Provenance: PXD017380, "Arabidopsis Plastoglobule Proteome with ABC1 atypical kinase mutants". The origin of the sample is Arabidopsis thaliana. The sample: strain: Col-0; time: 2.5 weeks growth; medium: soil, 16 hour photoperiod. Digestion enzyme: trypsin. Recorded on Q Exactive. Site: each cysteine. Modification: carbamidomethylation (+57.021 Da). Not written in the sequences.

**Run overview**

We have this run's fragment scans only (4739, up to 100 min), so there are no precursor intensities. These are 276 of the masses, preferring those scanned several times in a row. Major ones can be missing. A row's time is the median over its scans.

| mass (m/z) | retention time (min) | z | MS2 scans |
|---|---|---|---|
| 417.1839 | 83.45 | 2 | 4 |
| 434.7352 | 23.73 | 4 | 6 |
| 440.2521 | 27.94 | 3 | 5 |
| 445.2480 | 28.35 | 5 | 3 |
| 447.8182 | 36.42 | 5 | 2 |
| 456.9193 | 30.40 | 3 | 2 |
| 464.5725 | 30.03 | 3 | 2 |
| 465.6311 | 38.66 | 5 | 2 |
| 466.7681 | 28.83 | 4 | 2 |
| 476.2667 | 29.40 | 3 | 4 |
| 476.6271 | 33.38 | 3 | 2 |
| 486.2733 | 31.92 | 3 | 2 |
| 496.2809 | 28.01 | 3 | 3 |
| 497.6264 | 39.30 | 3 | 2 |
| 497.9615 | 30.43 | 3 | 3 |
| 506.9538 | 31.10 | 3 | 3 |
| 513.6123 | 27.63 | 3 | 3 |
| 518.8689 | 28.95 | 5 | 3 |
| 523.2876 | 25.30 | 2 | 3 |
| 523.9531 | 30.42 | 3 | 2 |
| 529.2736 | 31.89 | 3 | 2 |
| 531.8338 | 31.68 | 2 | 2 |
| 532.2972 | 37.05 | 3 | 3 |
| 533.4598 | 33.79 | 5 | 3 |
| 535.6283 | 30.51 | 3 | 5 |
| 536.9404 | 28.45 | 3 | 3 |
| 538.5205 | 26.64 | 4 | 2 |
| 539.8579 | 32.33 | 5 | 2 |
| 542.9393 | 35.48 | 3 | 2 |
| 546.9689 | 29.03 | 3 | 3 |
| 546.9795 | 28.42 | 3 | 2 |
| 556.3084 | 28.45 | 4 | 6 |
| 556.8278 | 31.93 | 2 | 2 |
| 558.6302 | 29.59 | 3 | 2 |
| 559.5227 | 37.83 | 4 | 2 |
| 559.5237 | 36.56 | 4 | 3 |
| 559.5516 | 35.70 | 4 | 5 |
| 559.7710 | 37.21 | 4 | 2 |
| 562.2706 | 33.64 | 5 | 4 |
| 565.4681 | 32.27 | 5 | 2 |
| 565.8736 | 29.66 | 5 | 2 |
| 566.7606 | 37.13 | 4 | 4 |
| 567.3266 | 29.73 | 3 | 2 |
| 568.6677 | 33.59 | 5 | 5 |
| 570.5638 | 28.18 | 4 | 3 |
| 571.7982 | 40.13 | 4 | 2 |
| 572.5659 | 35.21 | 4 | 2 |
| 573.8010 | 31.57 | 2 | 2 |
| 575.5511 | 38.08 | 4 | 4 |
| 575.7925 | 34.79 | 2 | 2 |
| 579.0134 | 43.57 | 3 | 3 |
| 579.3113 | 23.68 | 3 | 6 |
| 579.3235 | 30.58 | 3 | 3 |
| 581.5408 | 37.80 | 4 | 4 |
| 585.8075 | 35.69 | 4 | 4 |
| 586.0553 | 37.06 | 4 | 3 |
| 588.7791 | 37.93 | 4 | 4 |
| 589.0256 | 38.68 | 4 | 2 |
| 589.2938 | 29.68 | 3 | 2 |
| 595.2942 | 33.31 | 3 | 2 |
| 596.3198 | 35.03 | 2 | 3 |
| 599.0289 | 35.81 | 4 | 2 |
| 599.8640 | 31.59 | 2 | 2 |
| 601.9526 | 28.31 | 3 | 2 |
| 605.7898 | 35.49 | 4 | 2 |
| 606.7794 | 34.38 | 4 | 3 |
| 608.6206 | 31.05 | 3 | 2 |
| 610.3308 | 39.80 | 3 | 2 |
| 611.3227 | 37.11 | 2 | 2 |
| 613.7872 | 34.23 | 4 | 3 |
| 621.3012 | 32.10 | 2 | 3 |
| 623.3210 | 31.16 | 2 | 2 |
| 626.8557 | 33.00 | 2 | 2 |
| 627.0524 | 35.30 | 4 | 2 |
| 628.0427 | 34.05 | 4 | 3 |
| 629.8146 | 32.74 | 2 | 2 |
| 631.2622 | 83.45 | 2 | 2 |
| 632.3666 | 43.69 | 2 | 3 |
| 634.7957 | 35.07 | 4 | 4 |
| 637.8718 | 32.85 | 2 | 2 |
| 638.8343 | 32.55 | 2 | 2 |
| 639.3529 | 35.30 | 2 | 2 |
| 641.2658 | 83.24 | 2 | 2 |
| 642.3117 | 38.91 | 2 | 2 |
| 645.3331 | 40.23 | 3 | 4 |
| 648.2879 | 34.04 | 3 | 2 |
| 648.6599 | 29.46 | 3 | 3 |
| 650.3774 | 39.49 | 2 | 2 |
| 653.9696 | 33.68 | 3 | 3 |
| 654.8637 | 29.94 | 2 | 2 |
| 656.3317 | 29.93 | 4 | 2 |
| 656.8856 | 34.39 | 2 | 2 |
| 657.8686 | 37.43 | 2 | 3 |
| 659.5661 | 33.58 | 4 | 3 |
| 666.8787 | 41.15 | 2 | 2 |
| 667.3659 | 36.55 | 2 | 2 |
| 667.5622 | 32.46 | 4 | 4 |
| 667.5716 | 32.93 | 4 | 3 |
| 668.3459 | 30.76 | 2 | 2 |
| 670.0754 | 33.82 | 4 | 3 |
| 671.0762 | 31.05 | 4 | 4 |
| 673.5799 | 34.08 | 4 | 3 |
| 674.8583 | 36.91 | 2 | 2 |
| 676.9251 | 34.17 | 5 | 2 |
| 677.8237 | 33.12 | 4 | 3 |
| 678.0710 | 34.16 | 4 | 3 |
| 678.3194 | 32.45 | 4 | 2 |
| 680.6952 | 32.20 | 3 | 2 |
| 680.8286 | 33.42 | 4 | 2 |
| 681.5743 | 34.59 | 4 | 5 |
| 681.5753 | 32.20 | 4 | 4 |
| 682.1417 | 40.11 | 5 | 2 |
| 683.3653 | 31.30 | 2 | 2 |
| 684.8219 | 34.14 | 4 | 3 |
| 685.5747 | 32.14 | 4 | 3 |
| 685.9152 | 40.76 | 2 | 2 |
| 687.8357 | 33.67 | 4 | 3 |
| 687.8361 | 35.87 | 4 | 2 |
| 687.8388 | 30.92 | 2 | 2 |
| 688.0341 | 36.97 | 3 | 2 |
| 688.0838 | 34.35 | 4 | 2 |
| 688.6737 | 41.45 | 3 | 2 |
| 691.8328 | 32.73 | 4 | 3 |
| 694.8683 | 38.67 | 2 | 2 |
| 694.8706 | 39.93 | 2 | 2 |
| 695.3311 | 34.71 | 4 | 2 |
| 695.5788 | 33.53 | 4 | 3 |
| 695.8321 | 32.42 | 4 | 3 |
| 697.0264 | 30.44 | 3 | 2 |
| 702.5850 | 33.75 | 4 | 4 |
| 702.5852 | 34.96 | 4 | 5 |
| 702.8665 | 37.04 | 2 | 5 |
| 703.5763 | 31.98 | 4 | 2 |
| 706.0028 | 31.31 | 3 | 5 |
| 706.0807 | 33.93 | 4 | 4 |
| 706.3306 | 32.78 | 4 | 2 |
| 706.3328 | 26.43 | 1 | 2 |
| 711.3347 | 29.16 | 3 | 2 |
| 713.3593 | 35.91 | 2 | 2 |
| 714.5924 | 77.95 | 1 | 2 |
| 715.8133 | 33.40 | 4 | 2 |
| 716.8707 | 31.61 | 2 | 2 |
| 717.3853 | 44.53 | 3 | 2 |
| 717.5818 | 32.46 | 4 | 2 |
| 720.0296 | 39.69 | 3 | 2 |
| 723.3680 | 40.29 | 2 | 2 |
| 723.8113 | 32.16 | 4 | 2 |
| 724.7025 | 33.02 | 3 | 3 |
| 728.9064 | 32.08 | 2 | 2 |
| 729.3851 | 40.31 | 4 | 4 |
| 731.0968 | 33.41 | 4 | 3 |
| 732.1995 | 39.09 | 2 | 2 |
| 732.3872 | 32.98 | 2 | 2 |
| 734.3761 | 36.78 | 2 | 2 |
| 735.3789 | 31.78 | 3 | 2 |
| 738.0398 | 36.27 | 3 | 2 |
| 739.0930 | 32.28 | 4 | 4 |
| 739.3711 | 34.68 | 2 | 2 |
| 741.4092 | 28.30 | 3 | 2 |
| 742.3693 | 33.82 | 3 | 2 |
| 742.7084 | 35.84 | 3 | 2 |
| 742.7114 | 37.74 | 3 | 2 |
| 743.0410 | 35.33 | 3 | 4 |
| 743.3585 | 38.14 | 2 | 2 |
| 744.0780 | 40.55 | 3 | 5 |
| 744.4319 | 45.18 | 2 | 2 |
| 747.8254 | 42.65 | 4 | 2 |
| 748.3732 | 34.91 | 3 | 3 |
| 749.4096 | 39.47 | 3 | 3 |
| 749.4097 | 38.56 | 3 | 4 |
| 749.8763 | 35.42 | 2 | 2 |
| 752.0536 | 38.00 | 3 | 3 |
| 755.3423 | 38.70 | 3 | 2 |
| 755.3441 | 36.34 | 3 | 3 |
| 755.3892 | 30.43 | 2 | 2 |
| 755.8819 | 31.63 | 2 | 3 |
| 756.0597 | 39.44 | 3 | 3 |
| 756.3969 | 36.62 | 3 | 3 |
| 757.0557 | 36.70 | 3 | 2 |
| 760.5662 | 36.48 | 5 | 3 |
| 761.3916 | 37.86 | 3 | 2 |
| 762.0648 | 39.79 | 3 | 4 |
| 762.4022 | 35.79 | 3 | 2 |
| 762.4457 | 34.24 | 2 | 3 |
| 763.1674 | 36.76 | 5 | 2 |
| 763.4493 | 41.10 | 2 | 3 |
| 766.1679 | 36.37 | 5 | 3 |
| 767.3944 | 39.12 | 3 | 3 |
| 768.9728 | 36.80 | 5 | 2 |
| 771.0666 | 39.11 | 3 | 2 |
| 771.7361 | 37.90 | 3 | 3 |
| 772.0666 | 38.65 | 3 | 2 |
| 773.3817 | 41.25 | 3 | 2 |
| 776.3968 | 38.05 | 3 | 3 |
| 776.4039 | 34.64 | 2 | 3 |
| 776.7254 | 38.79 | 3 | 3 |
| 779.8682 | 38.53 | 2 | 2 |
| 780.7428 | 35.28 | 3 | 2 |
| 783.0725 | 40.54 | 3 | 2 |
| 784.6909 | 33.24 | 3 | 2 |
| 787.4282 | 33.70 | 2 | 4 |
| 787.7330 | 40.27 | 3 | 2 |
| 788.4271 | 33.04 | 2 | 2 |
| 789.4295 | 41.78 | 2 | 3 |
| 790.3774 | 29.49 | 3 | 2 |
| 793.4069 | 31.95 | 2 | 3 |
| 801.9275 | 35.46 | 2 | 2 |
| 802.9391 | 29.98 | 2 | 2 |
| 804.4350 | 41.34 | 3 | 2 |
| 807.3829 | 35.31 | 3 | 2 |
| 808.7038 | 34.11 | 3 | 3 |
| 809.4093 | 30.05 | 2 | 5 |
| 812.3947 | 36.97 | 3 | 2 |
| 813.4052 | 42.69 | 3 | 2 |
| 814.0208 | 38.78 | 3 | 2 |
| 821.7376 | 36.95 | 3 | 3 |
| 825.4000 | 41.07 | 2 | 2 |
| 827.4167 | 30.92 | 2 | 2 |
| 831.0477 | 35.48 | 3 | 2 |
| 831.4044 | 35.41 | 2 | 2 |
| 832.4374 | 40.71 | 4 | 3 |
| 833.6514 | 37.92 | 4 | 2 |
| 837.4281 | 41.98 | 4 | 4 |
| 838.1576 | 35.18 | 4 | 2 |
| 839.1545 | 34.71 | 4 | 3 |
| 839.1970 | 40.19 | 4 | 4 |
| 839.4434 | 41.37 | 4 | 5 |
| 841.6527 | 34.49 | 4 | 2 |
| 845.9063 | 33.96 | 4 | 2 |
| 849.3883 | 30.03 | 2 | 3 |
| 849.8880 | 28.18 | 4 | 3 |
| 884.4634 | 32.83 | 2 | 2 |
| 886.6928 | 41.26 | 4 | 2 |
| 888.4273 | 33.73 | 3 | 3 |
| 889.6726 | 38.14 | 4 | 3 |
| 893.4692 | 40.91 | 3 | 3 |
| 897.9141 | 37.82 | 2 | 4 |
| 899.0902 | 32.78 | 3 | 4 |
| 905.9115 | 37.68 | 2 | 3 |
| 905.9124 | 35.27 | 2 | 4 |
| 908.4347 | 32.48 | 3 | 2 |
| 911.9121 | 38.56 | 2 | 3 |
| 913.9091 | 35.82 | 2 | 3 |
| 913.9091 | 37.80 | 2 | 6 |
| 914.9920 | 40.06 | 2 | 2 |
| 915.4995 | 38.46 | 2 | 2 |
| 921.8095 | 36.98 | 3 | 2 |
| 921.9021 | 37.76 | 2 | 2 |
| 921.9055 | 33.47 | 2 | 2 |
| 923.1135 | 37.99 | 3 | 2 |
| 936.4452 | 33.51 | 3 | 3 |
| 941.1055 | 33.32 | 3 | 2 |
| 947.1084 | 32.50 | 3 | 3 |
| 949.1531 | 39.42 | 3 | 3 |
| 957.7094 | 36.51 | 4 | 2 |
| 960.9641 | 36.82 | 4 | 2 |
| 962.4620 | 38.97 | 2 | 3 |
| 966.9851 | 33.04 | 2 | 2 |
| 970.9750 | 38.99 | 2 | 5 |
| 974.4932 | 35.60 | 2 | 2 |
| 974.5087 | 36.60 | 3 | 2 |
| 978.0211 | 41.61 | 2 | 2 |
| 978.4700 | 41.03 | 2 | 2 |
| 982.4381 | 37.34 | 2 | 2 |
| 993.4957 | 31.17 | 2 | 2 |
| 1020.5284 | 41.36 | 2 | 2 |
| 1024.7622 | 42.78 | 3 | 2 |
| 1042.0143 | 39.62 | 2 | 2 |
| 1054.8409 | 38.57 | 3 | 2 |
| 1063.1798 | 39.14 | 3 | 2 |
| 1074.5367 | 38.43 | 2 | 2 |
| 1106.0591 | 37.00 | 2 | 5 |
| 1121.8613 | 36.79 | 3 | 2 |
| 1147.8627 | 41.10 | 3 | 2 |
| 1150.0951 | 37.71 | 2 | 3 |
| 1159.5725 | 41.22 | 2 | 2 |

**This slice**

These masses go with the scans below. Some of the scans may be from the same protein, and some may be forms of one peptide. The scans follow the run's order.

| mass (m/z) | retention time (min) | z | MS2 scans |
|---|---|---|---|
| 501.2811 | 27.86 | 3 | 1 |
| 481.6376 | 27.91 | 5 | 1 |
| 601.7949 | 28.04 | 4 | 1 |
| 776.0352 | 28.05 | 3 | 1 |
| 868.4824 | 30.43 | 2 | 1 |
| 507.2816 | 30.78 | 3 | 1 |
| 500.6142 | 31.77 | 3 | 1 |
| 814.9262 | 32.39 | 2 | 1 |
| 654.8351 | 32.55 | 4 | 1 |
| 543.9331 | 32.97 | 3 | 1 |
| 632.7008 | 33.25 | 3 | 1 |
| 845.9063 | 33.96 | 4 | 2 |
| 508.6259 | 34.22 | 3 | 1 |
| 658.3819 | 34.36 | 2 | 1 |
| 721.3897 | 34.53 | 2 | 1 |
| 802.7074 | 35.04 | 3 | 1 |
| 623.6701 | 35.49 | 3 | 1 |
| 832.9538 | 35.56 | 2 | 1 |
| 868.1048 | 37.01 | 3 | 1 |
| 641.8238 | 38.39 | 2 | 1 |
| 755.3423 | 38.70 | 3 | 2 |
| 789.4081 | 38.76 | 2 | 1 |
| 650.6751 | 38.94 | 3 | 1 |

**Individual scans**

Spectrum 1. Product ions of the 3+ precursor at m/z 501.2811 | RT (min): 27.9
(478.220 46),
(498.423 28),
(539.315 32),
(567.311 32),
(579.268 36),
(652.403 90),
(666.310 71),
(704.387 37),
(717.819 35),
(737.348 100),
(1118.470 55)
Possible peptides: {"LAKPEILASTTDSR": "very likely"}
Ions assigned: {"y(7)": 737.348, "b(6)": 652.403, "y(6)": 666.310, "y(4)": 478.220, "y(5)": 579.268, "b(5)": 539.315}

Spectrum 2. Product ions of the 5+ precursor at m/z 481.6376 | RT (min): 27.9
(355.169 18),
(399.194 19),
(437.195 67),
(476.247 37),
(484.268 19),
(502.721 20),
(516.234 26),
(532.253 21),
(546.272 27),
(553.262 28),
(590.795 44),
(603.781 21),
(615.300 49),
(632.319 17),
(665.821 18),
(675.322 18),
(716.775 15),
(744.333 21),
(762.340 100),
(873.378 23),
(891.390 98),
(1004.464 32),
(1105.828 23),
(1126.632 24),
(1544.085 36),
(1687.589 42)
Possible peptides: {"KEEEVKPQETTTLESEFDHK": "near certain"}
Ions assigned: {"y(6)": 762.340, "y(7)": 891.390, "y(7)-H2O²⁺": 437.195, "b(5)": 615.300, "b(10)-H2O²⁺": 590.795, "b(8)-NH3²⁺": 476.247, "y(8)": 1004.464, "y(9)²⁺": 553.262, "y(4)": 546.272, "b(4)": 516.234, "y(7)-H2O": 873.378, "y(10)²⁺": 603.781, "y(6)-H2O": 744.333, "y(3)": 399.194, "y(5)": 675.322}

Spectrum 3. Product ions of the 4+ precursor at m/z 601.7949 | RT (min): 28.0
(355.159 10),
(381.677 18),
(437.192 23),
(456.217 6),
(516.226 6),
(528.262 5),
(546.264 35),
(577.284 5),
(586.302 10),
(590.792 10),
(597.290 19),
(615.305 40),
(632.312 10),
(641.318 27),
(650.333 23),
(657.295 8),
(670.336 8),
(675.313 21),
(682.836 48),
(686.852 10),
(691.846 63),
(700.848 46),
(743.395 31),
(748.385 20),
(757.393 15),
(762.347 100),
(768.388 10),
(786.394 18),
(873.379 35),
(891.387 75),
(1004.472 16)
Same neutral mass as scan 2, at another charge and at about the same time. Shared peaks include that scan's b(4), b(5), y(4), y(5), y(6), y(7) and y(8).
Possible peptides: {"KEEEVKPQETTTLESEFDHK": "very likely"}
Ions assigned: {"y(6)": 762.347, "y(7)": 891.387, "b(12)-H2O²⁺": 691.846, "b(12)²⁺": 700.848, "b(5)": 615.305, "y(4)": 546.264, "y(7)-H2O": 873.379, "b(6)": 743.395, "b(11)-H2O²⁺": 641.318, "b(11)²⁺": 650.333, "y(7)-H2O²⁺": 437.192, "y(5)": 675.313, "b(13)-H2O²⁺": 748.385, "y(15)³⁺": 597.290, "y(6)²⁺": 381.677, "y(8)": 1004.472, "b(13)²⁺": 757.393, "PQE internal": 355.159, "b(10)-H2O²⁺": 590.792, "y(5)-H2O": 657.295, "b(4)": 516.226, "y(4)-H2O": 528.262, "b(15)³⁺": 577.284}

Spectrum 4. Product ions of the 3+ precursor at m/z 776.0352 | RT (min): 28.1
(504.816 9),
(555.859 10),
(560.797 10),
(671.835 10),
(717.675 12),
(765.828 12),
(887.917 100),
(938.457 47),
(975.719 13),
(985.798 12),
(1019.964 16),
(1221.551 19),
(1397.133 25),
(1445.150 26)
Possible peptides: {"SSLYTPPDHSHESTPDSELVK": "toss-up"}
Ions assigned: {"y(16)²⁺": 887.917, "y(17)²⁺": 938.457, "y(18)²⁺": 1019.964}

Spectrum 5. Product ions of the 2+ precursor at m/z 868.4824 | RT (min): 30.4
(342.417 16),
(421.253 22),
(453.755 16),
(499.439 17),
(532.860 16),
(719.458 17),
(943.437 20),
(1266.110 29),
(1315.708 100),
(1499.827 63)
Possible peptides: {"VHAILTYNEANHLIK": "toss-up"}
Ions assigned: {"y(11)": 1315.708, "y(13)": 1499.827, "b(4)": 421.253}

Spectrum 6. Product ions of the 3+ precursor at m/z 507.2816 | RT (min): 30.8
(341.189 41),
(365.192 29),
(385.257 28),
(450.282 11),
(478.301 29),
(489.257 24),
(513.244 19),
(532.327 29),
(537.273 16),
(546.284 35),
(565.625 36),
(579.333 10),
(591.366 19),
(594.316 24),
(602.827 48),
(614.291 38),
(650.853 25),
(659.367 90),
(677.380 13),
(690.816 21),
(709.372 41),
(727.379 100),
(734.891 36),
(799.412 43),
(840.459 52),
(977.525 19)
Possible peptides: {"TTLLNHILTGDHGK": "near certain"}
Ions assigned: {"y(7)": 727.379, "y(12)²⁺": 659.367, "y(8)": 840.459, "y(11)²⁺": 602.827, "y(3)": 341.189, "y(7)-H2O": 709.372, "y(6)": 614.291, "y(10)²⁺": 546.284, "LNH internal": 365.192, "y(12)-NH3²⁺": 650.853, "y(9)²⁺": 489.257, "y(11)-NH3²⁺": 594.316, "y(5)": 513.244, "y(9)": 977.525, "y(10)-H2O²⁺": 537.273}

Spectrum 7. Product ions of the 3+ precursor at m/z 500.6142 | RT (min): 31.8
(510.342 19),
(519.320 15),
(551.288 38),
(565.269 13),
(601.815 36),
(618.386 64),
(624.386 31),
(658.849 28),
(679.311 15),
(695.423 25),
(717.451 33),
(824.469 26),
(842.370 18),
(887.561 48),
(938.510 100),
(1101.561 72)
Possible peptides: {"AILTYNEANHLIK": "near certain"}
Ions assigned: {"y(8)": 938.510, "y(9)²⁺": 551.288, "y(10)²⁺": 601.815, "y(5)": 624.386, "y(7)": 824.469, "y(6)": 695.423, "y(4)": 510.342}

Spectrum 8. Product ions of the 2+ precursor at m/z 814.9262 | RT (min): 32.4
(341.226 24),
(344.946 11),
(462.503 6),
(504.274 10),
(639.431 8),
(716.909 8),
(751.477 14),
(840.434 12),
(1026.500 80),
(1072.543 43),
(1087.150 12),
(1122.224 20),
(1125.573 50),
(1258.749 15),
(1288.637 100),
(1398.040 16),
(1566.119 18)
Possible peptides: {"NLLYVADTENHALR": "very likely"}
Ions assigned: {"y(11)": 1288.637, "y(9)": 1026.500, "y(10)": 1125.573, "y(7)": 840.434, "b(4)": 504.274}

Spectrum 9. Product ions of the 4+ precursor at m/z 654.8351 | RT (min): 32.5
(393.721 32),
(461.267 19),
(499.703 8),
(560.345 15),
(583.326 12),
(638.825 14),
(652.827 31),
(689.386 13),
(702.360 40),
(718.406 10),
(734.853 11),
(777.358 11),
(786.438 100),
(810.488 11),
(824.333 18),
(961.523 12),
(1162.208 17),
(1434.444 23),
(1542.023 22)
Possible peptides: {"HGHVDYDKVPGVVYTYPEVASVGK": "very likely"}
Ions assigned: {"y(8)": 786.438, "b(13)²⁺": 702.360, "y(8)²⁺": 393.721, "b(12)²⁺": 652.827, "y(5)": 461.267, "b(7)": 824.333, "y(6)": 560.345, "y(7)": 689.386}

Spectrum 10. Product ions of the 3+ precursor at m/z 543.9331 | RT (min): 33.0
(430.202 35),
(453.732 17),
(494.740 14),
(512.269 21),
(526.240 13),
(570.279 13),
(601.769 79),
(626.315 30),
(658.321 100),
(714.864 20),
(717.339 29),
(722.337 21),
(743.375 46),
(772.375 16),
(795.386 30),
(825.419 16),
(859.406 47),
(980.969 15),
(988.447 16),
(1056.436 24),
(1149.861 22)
Possible peptides: {"SGGLLDVEHDM[Oxidation]EALK": "near certain"}
Ions assigned: {"y(11)²⁺": 658.321, "y(10)²⁺": 601.769, "y(7)": 859.406, "y(13)²⁺": 743.375, "y(7)²⁺": 430.202, "y(11)-CH4SO²⁺": 626.315, "y(6)": 722.337, "y(12)²⁺": 714.864, "y(8)": 988.447}

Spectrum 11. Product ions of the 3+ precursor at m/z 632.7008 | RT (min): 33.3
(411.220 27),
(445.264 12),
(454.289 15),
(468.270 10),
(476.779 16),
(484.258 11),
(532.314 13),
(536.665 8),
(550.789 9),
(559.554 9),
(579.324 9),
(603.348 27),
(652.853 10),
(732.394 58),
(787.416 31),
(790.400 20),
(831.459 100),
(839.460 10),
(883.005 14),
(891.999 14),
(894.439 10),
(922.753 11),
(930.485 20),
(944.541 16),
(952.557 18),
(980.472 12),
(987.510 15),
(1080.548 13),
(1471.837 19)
Possible peptides: {"IPSKPISQTIVEASLQGK": "very likely"}
Ions assigned: {"y(8)": 831.459, "y(7)": 732.394, "y(6)": 603.348, "b(9)": 952.557, "y(9)": 944.541, "b(9)²⁺": 476.779, "y(17)-H2O²⁺": 883.005, "y(17)²⁺": 891.999, "y(5)": 532.314, "b(9)-NH3²⁺": 468.270}

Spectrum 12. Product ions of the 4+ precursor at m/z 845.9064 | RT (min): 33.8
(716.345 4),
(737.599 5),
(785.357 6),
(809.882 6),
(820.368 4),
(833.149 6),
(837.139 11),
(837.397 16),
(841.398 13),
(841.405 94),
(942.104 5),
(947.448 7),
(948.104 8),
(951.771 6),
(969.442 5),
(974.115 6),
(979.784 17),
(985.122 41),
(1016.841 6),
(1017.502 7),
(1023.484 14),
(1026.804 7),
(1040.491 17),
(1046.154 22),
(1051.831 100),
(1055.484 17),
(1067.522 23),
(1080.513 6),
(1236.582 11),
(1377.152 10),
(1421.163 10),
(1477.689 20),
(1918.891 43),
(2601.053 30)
Possible peptides: none found

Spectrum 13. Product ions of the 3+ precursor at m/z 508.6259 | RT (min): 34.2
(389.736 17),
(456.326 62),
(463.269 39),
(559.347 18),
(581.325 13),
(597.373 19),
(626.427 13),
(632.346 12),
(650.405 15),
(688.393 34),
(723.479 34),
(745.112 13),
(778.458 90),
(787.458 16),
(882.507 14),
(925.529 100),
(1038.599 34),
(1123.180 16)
Possible peptides: {"ATAELLFGAGHPVIK": "very likely"}
Ions assigned: {"y(9)": 925.529, "y(8)": 778.458, "y(4)": 456.326, "y(9)²⁺": 463.269, "y(10)": 1038.599, "y(8)²⁺": 389.736, "y(6)": 650.405, "b(6)-H2O": 581.325, "y(12)-NH3²⁺": 632.346}

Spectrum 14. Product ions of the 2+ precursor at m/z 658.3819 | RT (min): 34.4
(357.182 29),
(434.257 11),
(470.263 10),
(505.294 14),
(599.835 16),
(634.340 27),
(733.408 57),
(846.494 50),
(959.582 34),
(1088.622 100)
Possible peptides: {"VQELIVEASLSK": "near certain"}
Ions assigned: {"y(10)": 1088.622, "y(7)": 733.408, "y(8)": 846.494, "y(9)": 959.582, "b(3)": 357.182, "y(6)": 634.340, "y(11)-H2O²⁺": 599.835, "y(5)": 505.294, "y(4)": 434.257, "b(4)": 470.263}

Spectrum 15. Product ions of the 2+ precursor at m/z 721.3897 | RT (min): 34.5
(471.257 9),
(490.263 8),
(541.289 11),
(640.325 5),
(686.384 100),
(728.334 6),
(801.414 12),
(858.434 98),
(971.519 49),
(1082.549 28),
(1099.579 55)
Possible peptides: {"ASAIQIGDPVSIDR": "very likely"}
Ions assigned: {"y(6)": 686.384, "y(8)": 858.434, "y(10)": 1099.579, "y(9)": 971.519, "y(10)-NH3": 1082.549, "y(7)": 801.414, "y(10)-H2O²⁺": 541.289, "b(5)": 471.257, "y(4)": 490.263}

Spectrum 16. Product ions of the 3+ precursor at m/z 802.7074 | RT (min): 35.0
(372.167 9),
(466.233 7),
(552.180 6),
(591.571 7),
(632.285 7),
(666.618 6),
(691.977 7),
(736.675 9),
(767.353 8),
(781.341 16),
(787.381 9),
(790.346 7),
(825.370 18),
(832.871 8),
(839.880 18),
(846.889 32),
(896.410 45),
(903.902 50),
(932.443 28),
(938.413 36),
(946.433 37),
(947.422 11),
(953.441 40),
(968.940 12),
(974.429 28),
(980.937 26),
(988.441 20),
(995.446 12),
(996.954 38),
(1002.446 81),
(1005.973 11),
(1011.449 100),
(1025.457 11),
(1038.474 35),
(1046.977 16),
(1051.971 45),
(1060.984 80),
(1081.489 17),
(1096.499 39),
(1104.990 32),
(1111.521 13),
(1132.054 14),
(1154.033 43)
Possible peptides: unidentified

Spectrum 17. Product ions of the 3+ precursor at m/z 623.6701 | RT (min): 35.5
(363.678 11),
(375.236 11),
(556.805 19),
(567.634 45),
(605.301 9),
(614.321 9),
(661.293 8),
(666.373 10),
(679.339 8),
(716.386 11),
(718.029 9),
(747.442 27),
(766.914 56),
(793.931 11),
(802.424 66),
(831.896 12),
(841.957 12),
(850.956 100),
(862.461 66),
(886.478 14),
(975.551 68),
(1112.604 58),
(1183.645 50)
Possible peptides: not identified

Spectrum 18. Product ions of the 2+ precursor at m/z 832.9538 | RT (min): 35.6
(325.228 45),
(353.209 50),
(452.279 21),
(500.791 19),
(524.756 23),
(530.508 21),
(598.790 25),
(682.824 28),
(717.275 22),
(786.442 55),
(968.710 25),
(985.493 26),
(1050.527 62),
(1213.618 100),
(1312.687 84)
Possible peptides: {"VPGVVYTYPEVASVGK": "very likely"}
Ions assigned: {"y(11)": 1213.618, "y(12)": 1312.687, "y(8)": 786.442}

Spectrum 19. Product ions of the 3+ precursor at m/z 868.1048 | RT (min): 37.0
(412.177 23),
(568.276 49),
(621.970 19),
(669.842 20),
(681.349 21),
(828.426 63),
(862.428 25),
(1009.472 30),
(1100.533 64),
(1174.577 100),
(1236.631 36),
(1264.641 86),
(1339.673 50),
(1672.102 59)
Possible peptides: {"GVVFTTDRPYQPGEQVFISYGNK": "toss-up"}
Ions assigned: {"b(11)": 1264.641, "y(19)²⁺": 1100.533, "y(7)": 828.426, "y(5)": 568.276, "p-NH3³⁺": 862.428, "y(6)": 681.349, "y(12)²⁺": 669.842}

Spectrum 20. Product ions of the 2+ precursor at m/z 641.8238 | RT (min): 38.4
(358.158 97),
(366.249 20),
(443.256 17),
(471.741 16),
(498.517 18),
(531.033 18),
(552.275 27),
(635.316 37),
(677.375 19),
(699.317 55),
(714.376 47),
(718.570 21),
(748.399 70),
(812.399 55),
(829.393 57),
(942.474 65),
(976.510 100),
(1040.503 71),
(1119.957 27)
Possible peptides: {"LEDLLM[Oxidation]VYDR": "near certain"}
Ions assigned: {"y(8)-CH4SO": 976.510, "b(3)": 358.158, "y(8)": 1040.503, "y(6)-CH4SO": 748.399, "y(6)": 812.399, "y(5)": 699.317, "y(5)-CH4SO": 635.316, "y(4)": 552.275}

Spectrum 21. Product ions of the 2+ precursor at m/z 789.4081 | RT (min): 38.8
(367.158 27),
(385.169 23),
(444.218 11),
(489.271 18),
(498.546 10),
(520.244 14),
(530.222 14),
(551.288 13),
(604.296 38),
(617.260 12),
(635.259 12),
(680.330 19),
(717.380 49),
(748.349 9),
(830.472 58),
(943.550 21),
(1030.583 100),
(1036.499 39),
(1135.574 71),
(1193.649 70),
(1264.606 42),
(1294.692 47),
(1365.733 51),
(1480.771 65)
Possible peptides: {"PDATYSILIDNVEK": "near certain"}
Ions assigned: {"y(9)": 1030.583, "y(10)": 1193.649, "y(13)": 1480.771, "y(7)": 830.472, "y(12)": 1365.733, "y(6)": 717.380, "y(11)": 1294.692, "y(5)": 604.296, "b(4)-H2O": 367.158, "b(4)": 385.169, "y(8)": 943.550, "y(4)": 489.271, "b(5)-H2O": 530.222, "b(6)-H2O": 617.260, "b(6)": 635.259, "b(7)": 748.349}

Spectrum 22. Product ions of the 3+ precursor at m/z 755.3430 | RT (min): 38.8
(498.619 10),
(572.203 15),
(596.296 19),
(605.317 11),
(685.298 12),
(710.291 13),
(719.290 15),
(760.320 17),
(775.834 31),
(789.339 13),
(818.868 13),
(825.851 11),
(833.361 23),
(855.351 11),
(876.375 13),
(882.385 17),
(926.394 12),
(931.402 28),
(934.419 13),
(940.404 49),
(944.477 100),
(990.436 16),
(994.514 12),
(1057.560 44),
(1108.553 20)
Possible peptides: unknown

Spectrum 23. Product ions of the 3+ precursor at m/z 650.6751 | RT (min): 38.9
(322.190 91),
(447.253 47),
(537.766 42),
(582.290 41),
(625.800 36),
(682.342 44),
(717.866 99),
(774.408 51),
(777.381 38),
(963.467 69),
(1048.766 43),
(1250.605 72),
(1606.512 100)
Possible peptides: {"AMTVLALSSLDAKPDDFR": "very likely"}
Ions assigned: {"y(13)²⁺": 717.866, "y(2)": 322.190, "y(11)": 1250.605, "y(8)": 963.467, "y(14)²⁺": 774.408, "y(12)²⁺": 682.342, "y(10)²⁺": 582.290, "y(6)": 777.381, "y(11)²⁺": 625.800}

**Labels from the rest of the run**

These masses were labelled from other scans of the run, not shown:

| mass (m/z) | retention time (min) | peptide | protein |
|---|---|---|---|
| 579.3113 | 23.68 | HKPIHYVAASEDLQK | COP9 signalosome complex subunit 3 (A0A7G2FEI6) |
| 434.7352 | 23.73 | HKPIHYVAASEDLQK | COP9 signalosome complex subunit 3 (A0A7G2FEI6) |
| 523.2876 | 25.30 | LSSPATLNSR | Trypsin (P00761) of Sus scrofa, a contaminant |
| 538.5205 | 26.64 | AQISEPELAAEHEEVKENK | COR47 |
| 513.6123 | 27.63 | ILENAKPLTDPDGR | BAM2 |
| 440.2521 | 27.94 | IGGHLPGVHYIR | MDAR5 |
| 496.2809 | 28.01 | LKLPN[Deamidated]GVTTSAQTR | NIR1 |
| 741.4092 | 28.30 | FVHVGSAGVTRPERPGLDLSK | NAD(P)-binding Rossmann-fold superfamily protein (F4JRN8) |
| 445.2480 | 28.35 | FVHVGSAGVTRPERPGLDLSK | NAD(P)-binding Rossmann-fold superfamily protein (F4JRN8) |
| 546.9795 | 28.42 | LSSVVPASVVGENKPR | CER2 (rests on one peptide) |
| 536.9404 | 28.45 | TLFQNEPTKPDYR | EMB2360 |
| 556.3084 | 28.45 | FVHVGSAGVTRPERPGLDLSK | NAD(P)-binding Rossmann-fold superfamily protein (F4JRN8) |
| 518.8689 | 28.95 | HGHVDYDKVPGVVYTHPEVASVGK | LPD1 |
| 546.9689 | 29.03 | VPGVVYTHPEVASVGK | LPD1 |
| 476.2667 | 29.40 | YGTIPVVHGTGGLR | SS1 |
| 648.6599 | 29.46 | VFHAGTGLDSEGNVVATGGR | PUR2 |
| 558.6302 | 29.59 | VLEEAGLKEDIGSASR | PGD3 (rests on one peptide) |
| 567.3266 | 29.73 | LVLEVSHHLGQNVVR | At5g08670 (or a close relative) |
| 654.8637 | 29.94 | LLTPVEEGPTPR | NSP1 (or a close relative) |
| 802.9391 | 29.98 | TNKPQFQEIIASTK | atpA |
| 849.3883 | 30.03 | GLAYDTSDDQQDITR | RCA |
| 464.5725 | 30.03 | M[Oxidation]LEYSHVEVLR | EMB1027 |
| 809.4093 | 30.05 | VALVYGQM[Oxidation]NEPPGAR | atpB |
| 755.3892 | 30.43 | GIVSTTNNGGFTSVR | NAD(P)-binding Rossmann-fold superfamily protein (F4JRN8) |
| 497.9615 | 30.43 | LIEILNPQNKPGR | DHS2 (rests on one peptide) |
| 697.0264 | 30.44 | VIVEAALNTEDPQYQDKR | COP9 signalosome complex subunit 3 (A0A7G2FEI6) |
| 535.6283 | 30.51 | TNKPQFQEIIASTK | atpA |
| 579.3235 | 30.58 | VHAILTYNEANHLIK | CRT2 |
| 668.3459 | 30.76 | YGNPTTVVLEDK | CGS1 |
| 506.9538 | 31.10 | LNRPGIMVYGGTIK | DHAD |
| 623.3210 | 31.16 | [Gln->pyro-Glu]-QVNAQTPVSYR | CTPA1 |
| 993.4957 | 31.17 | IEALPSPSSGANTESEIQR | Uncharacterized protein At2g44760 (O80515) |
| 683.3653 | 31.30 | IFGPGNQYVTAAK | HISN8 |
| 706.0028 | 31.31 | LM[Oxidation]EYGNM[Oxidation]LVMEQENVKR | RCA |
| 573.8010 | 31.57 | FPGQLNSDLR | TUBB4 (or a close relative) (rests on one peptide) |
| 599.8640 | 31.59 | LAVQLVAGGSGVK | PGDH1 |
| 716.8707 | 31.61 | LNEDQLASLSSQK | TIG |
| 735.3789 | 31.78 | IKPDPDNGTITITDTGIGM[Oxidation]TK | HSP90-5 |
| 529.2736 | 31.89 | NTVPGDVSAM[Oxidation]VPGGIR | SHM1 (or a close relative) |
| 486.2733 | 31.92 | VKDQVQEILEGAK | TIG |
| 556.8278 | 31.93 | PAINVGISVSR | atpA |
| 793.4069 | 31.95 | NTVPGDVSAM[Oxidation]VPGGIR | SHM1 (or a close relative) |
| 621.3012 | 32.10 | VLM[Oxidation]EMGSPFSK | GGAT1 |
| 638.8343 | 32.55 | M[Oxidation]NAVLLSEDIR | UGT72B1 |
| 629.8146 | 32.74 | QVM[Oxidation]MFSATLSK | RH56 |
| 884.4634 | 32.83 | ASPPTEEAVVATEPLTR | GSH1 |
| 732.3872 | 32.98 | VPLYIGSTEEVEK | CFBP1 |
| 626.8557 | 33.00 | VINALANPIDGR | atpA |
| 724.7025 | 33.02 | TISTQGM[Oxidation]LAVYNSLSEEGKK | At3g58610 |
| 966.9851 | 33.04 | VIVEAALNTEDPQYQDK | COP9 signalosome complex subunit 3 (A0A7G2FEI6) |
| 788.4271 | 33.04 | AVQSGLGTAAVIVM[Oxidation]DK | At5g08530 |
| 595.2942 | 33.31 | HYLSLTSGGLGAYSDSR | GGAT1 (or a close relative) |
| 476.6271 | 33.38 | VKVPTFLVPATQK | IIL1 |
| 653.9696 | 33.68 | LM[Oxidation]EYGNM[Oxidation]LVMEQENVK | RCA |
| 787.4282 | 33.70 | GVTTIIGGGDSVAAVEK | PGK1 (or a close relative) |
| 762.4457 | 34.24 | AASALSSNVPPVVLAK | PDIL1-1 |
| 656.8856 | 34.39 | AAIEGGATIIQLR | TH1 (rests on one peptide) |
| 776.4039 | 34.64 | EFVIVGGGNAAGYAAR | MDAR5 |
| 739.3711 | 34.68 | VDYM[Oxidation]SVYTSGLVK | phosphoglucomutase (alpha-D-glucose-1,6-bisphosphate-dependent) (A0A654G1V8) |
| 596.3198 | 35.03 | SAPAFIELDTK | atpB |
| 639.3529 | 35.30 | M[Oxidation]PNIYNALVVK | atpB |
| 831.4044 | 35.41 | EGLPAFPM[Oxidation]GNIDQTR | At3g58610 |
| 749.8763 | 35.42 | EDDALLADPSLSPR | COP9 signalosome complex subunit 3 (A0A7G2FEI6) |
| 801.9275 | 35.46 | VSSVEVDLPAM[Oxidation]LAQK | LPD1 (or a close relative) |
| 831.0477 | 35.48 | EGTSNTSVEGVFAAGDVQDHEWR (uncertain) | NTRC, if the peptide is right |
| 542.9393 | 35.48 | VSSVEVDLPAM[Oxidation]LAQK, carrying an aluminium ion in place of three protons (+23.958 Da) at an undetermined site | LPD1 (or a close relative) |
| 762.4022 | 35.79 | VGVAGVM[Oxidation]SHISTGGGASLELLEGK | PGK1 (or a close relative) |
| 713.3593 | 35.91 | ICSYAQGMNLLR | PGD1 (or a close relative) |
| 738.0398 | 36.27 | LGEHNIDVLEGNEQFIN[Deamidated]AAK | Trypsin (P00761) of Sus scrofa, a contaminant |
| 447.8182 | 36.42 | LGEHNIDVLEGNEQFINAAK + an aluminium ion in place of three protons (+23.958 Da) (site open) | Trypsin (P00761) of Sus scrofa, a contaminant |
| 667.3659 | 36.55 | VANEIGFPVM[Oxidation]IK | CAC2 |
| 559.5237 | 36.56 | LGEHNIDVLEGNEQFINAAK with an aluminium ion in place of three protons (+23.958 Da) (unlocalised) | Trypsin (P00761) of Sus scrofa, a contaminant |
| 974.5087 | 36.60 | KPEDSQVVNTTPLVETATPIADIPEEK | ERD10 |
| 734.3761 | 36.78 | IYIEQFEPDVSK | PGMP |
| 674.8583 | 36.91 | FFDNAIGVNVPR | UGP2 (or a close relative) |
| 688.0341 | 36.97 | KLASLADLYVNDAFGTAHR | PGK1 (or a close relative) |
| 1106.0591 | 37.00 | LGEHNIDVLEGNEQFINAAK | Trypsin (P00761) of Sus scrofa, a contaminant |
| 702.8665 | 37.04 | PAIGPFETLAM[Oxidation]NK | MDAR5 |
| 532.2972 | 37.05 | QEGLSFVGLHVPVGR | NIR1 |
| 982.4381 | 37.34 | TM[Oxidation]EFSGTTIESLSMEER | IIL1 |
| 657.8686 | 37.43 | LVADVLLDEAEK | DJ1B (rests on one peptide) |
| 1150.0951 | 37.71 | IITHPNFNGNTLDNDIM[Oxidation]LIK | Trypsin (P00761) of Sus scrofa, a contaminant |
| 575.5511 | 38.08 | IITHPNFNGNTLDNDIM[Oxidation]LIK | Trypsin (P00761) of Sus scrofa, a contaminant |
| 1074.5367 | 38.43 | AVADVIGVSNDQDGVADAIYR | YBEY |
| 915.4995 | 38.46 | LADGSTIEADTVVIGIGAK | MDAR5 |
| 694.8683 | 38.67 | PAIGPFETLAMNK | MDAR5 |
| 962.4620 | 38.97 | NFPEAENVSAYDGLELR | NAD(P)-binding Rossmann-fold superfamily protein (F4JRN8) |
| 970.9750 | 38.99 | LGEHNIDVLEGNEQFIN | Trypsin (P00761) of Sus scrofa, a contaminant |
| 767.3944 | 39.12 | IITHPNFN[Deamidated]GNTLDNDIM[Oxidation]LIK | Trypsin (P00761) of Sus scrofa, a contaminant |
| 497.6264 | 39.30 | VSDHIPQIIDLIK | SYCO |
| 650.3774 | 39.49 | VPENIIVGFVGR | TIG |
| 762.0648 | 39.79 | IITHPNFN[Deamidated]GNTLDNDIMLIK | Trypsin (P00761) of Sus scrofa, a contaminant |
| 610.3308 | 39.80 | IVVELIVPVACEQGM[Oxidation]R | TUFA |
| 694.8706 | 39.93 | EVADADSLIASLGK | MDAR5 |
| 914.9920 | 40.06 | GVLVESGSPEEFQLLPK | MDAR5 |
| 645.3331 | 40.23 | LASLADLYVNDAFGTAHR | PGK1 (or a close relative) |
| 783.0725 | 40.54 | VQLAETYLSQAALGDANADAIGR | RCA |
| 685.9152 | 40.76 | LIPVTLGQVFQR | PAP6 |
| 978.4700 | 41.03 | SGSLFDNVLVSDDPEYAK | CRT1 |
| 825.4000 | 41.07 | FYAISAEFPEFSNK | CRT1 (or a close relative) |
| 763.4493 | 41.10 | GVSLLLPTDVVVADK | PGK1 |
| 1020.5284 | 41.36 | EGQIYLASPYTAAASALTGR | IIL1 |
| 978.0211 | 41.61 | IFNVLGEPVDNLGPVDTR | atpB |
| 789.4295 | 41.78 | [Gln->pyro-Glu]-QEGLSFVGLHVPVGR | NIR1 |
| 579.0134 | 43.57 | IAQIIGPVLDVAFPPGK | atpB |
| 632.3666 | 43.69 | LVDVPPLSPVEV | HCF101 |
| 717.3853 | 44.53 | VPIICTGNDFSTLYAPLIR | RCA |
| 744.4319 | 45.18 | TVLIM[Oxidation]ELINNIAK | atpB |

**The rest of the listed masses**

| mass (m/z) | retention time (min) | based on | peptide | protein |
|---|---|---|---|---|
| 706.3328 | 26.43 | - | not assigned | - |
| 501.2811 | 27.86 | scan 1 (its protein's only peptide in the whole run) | LAKPEILASTTDSR | At1g44820 (Q9LPE9) (rests on one peptide) |
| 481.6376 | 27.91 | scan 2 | KEEEVKPQETTTLESEFDHK | COR47 |
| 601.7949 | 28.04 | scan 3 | KEEEVKPQETTTLESEFDHK | COR47 |
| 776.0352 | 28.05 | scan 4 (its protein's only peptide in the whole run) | SSLYTPPDHSHESTPDSELVK (uncertain) | Protein arginine methyltransferase NDUFAF7 (A0A178VC13), if the peptide is right (rests on one peptide) |
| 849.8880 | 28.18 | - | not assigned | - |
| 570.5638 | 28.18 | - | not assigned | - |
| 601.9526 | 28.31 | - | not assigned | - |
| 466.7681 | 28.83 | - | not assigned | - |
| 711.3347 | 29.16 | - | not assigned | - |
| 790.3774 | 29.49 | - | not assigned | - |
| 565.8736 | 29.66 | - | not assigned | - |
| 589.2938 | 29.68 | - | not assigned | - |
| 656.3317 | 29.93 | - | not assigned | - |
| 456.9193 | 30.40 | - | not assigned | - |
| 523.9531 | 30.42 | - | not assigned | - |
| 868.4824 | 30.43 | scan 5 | VHAILTYNEANHLIK (uncertain) | CRT2, if the peptide is right |
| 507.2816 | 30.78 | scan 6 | TTLLNHILTGDHGK | At1g15730/F7H2_7 (Q9LMR1) |
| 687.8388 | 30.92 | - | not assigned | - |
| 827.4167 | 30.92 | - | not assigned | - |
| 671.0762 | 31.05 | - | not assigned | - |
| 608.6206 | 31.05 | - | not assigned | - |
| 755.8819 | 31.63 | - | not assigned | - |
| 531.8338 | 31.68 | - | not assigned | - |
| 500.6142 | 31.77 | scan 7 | AILTYNEANHLIK | CRT2 |
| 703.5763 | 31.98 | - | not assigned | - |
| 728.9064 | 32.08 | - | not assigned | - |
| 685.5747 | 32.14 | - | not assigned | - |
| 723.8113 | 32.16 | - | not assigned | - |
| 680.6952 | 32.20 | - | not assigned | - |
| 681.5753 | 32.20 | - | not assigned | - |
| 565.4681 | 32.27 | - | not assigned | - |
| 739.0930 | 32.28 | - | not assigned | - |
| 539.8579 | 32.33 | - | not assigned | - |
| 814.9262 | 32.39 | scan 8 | NLLYVADTENHALR | SOQ1 |
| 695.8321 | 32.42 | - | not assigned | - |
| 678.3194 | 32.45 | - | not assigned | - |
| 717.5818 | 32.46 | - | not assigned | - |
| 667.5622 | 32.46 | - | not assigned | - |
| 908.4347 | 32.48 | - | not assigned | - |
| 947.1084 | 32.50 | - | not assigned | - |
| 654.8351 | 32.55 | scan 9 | HGHVDYDKVPGVVYTYPEVASVGK | LPD2 |
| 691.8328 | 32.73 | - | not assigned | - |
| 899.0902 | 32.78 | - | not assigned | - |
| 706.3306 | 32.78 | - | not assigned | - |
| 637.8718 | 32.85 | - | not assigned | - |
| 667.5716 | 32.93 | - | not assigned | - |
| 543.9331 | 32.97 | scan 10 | SGGLLDVEHDM[Oxidation]EALK | TS1 |
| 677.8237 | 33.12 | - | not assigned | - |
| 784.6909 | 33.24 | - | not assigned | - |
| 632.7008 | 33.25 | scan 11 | IPSKPISQTIVEASLQGK | F13K23.5 |
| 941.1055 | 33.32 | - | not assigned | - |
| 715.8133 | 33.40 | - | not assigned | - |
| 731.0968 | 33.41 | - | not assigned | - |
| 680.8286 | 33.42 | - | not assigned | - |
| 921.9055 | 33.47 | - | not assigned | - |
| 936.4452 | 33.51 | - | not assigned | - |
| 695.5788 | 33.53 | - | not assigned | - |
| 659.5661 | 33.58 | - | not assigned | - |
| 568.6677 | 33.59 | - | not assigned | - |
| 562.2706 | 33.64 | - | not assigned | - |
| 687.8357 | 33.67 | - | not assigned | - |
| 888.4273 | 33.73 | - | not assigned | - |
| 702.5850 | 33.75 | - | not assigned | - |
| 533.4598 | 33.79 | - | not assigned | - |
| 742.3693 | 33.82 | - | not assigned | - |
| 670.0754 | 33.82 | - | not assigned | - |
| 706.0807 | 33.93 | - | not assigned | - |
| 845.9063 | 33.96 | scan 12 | not assigned | - |
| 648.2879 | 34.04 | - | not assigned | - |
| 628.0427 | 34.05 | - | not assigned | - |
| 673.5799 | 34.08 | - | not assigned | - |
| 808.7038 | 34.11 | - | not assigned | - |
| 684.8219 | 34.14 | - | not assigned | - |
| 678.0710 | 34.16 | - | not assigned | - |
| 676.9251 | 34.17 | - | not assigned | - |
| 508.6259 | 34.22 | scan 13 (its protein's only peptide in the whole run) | ATAELLFGAGHPVIK | ASP5 (rests on one peptide) |
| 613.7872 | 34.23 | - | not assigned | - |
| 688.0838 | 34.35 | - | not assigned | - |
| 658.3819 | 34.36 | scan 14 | VQELIVEASLSK | F13K23.5 |
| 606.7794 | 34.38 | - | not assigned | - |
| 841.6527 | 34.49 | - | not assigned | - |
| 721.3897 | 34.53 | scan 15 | ASAIQIGDPVSIDR | TS1 (or a close relative) |
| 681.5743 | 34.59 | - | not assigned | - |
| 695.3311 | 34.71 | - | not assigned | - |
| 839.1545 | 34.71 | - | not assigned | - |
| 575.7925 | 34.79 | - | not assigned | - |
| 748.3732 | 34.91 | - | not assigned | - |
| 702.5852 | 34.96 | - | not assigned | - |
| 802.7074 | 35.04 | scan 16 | not assigned | - |
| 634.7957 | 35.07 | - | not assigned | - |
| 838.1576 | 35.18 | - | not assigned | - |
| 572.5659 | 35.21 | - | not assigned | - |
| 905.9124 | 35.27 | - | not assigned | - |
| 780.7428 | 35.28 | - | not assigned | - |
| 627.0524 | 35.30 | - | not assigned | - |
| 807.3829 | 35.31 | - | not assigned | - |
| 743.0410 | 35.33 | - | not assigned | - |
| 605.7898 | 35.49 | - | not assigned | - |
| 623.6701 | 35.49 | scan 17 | not assigned | - |
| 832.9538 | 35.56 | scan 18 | VPGVVYTYPEVASVGK | LPD2 |
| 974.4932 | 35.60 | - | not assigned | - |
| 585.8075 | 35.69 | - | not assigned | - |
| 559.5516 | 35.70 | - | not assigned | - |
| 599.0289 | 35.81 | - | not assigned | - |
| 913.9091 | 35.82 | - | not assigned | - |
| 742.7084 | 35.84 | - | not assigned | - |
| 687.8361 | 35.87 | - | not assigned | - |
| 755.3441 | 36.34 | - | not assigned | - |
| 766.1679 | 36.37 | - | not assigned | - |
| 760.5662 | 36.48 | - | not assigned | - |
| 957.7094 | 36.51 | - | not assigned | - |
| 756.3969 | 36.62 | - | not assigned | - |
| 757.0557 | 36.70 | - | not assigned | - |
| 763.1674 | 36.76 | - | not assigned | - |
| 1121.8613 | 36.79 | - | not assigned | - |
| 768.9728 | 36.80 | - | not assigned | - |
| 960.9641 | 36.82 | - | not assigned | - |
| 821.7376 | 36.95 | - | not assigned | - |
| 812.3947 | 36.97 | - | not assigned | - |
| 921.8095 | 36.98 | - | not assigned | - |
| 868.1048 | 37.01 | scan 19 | GVVFTTDRPYQPGEQVFISYGNK (uncertain) | hypothetical protein (A0A384KCR9), if the peptide is right |
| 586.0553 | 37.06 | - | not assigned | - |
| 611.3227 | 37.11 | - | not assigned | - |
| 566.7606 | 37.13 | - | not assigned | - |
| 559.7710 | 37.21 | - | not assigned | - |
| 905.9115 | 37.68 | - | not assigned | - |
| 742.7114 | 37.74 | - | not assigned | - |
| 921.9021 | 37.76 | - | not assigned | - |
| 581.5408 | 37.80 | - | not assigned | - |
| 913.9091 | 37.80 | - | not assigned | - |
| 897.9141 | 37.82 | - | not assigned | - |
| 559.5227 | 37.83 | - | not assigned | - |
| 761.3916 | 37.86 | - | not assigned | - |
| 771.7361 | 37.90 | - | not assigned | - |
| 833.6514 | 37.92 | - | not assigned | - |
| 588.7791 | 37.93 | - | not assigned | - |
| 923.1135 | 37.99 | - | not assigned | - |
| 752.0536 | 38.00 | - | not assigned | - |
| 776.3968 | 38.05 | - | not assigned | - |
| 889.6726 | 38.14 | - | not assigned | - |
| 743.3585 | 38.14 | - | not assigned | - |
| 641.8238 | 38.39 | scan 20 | LEDLLM[Oxidation]VYDR | F13K23.5 |
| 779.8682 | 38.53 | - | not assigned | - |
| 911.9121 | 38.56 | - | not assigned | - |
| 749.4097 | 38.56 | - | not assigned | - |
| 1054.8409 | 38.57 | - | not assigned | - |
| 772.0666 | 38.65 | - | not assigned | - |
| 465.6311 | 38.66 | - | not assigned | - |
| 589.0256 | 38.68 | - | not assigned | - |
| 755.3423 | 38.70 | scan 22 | not assigned | - |
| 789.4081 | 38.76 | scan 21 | PDATYSILIDNVEK | CRT1 (or a close relative) |
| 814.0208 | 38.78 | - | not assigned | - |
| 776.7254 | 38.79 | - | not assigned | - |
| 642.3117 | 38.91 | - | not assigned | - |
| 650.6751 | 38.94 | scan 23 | AMTVLALSSLDAKPDDFR | RIBA3 |
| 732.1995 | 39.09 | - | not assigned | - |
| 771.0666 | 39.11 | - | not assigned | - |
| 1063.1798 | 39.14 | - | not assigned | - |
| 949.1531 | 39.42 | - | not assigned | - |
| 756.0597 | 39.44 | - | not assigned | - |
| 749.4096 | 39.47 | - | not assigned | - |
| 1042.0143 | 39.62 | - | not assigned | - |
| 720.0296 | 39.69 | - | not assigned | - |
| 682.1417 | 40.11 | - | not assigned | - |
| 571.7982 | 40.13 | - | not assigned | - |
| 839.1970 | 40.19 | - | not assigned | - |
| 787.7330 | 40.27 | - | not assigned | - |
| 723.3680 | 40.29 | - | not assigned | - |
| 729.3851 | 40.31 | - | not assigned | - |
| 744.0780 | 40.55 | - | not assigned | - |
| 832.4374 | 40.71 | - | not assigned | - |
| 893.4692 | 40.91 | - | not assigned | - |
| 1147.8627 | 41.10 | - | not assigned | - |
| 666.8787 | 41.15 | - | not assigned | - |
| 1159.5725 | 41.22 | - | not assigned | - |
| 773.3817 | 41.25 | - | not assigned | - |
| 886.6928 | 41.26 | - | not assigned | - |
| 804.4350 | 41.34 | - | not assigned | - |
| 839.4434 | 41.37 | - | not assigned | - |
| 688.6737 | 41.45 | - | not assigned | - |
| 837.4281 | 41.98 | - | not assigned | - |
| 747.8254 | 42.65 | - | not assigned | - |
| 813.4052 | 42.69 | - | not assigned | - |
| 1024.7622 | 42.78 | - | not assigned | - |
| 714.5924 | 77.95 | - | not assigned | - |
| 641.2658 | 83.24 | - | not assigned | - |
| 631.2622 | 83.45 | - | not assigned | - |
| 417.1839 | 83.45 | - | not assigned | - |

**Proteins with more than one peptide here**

- Scans 9 and 18: 2 peptides of Dihydrolipoyl dehydrogenase 2, mitochondrial (LPD2, Q9M5K2). These scans cover residues 380-403 of its 507 residues.
- Scans 10 and 15: 2 peptides of Threonine synthase 1, chloroplastic (TS1, Q9S7B5). These scans cover residues 107-121 and 394-407 of its 526 residues. 1 of the peptides could also come from a close relative.
- Scans 11, 14 and 20: 3 peptides of F13K23.5 protein (F13K23.5, Q9LPW9). These scans cover residues 350-367, 519-528 and 749-760 of its 775 residues.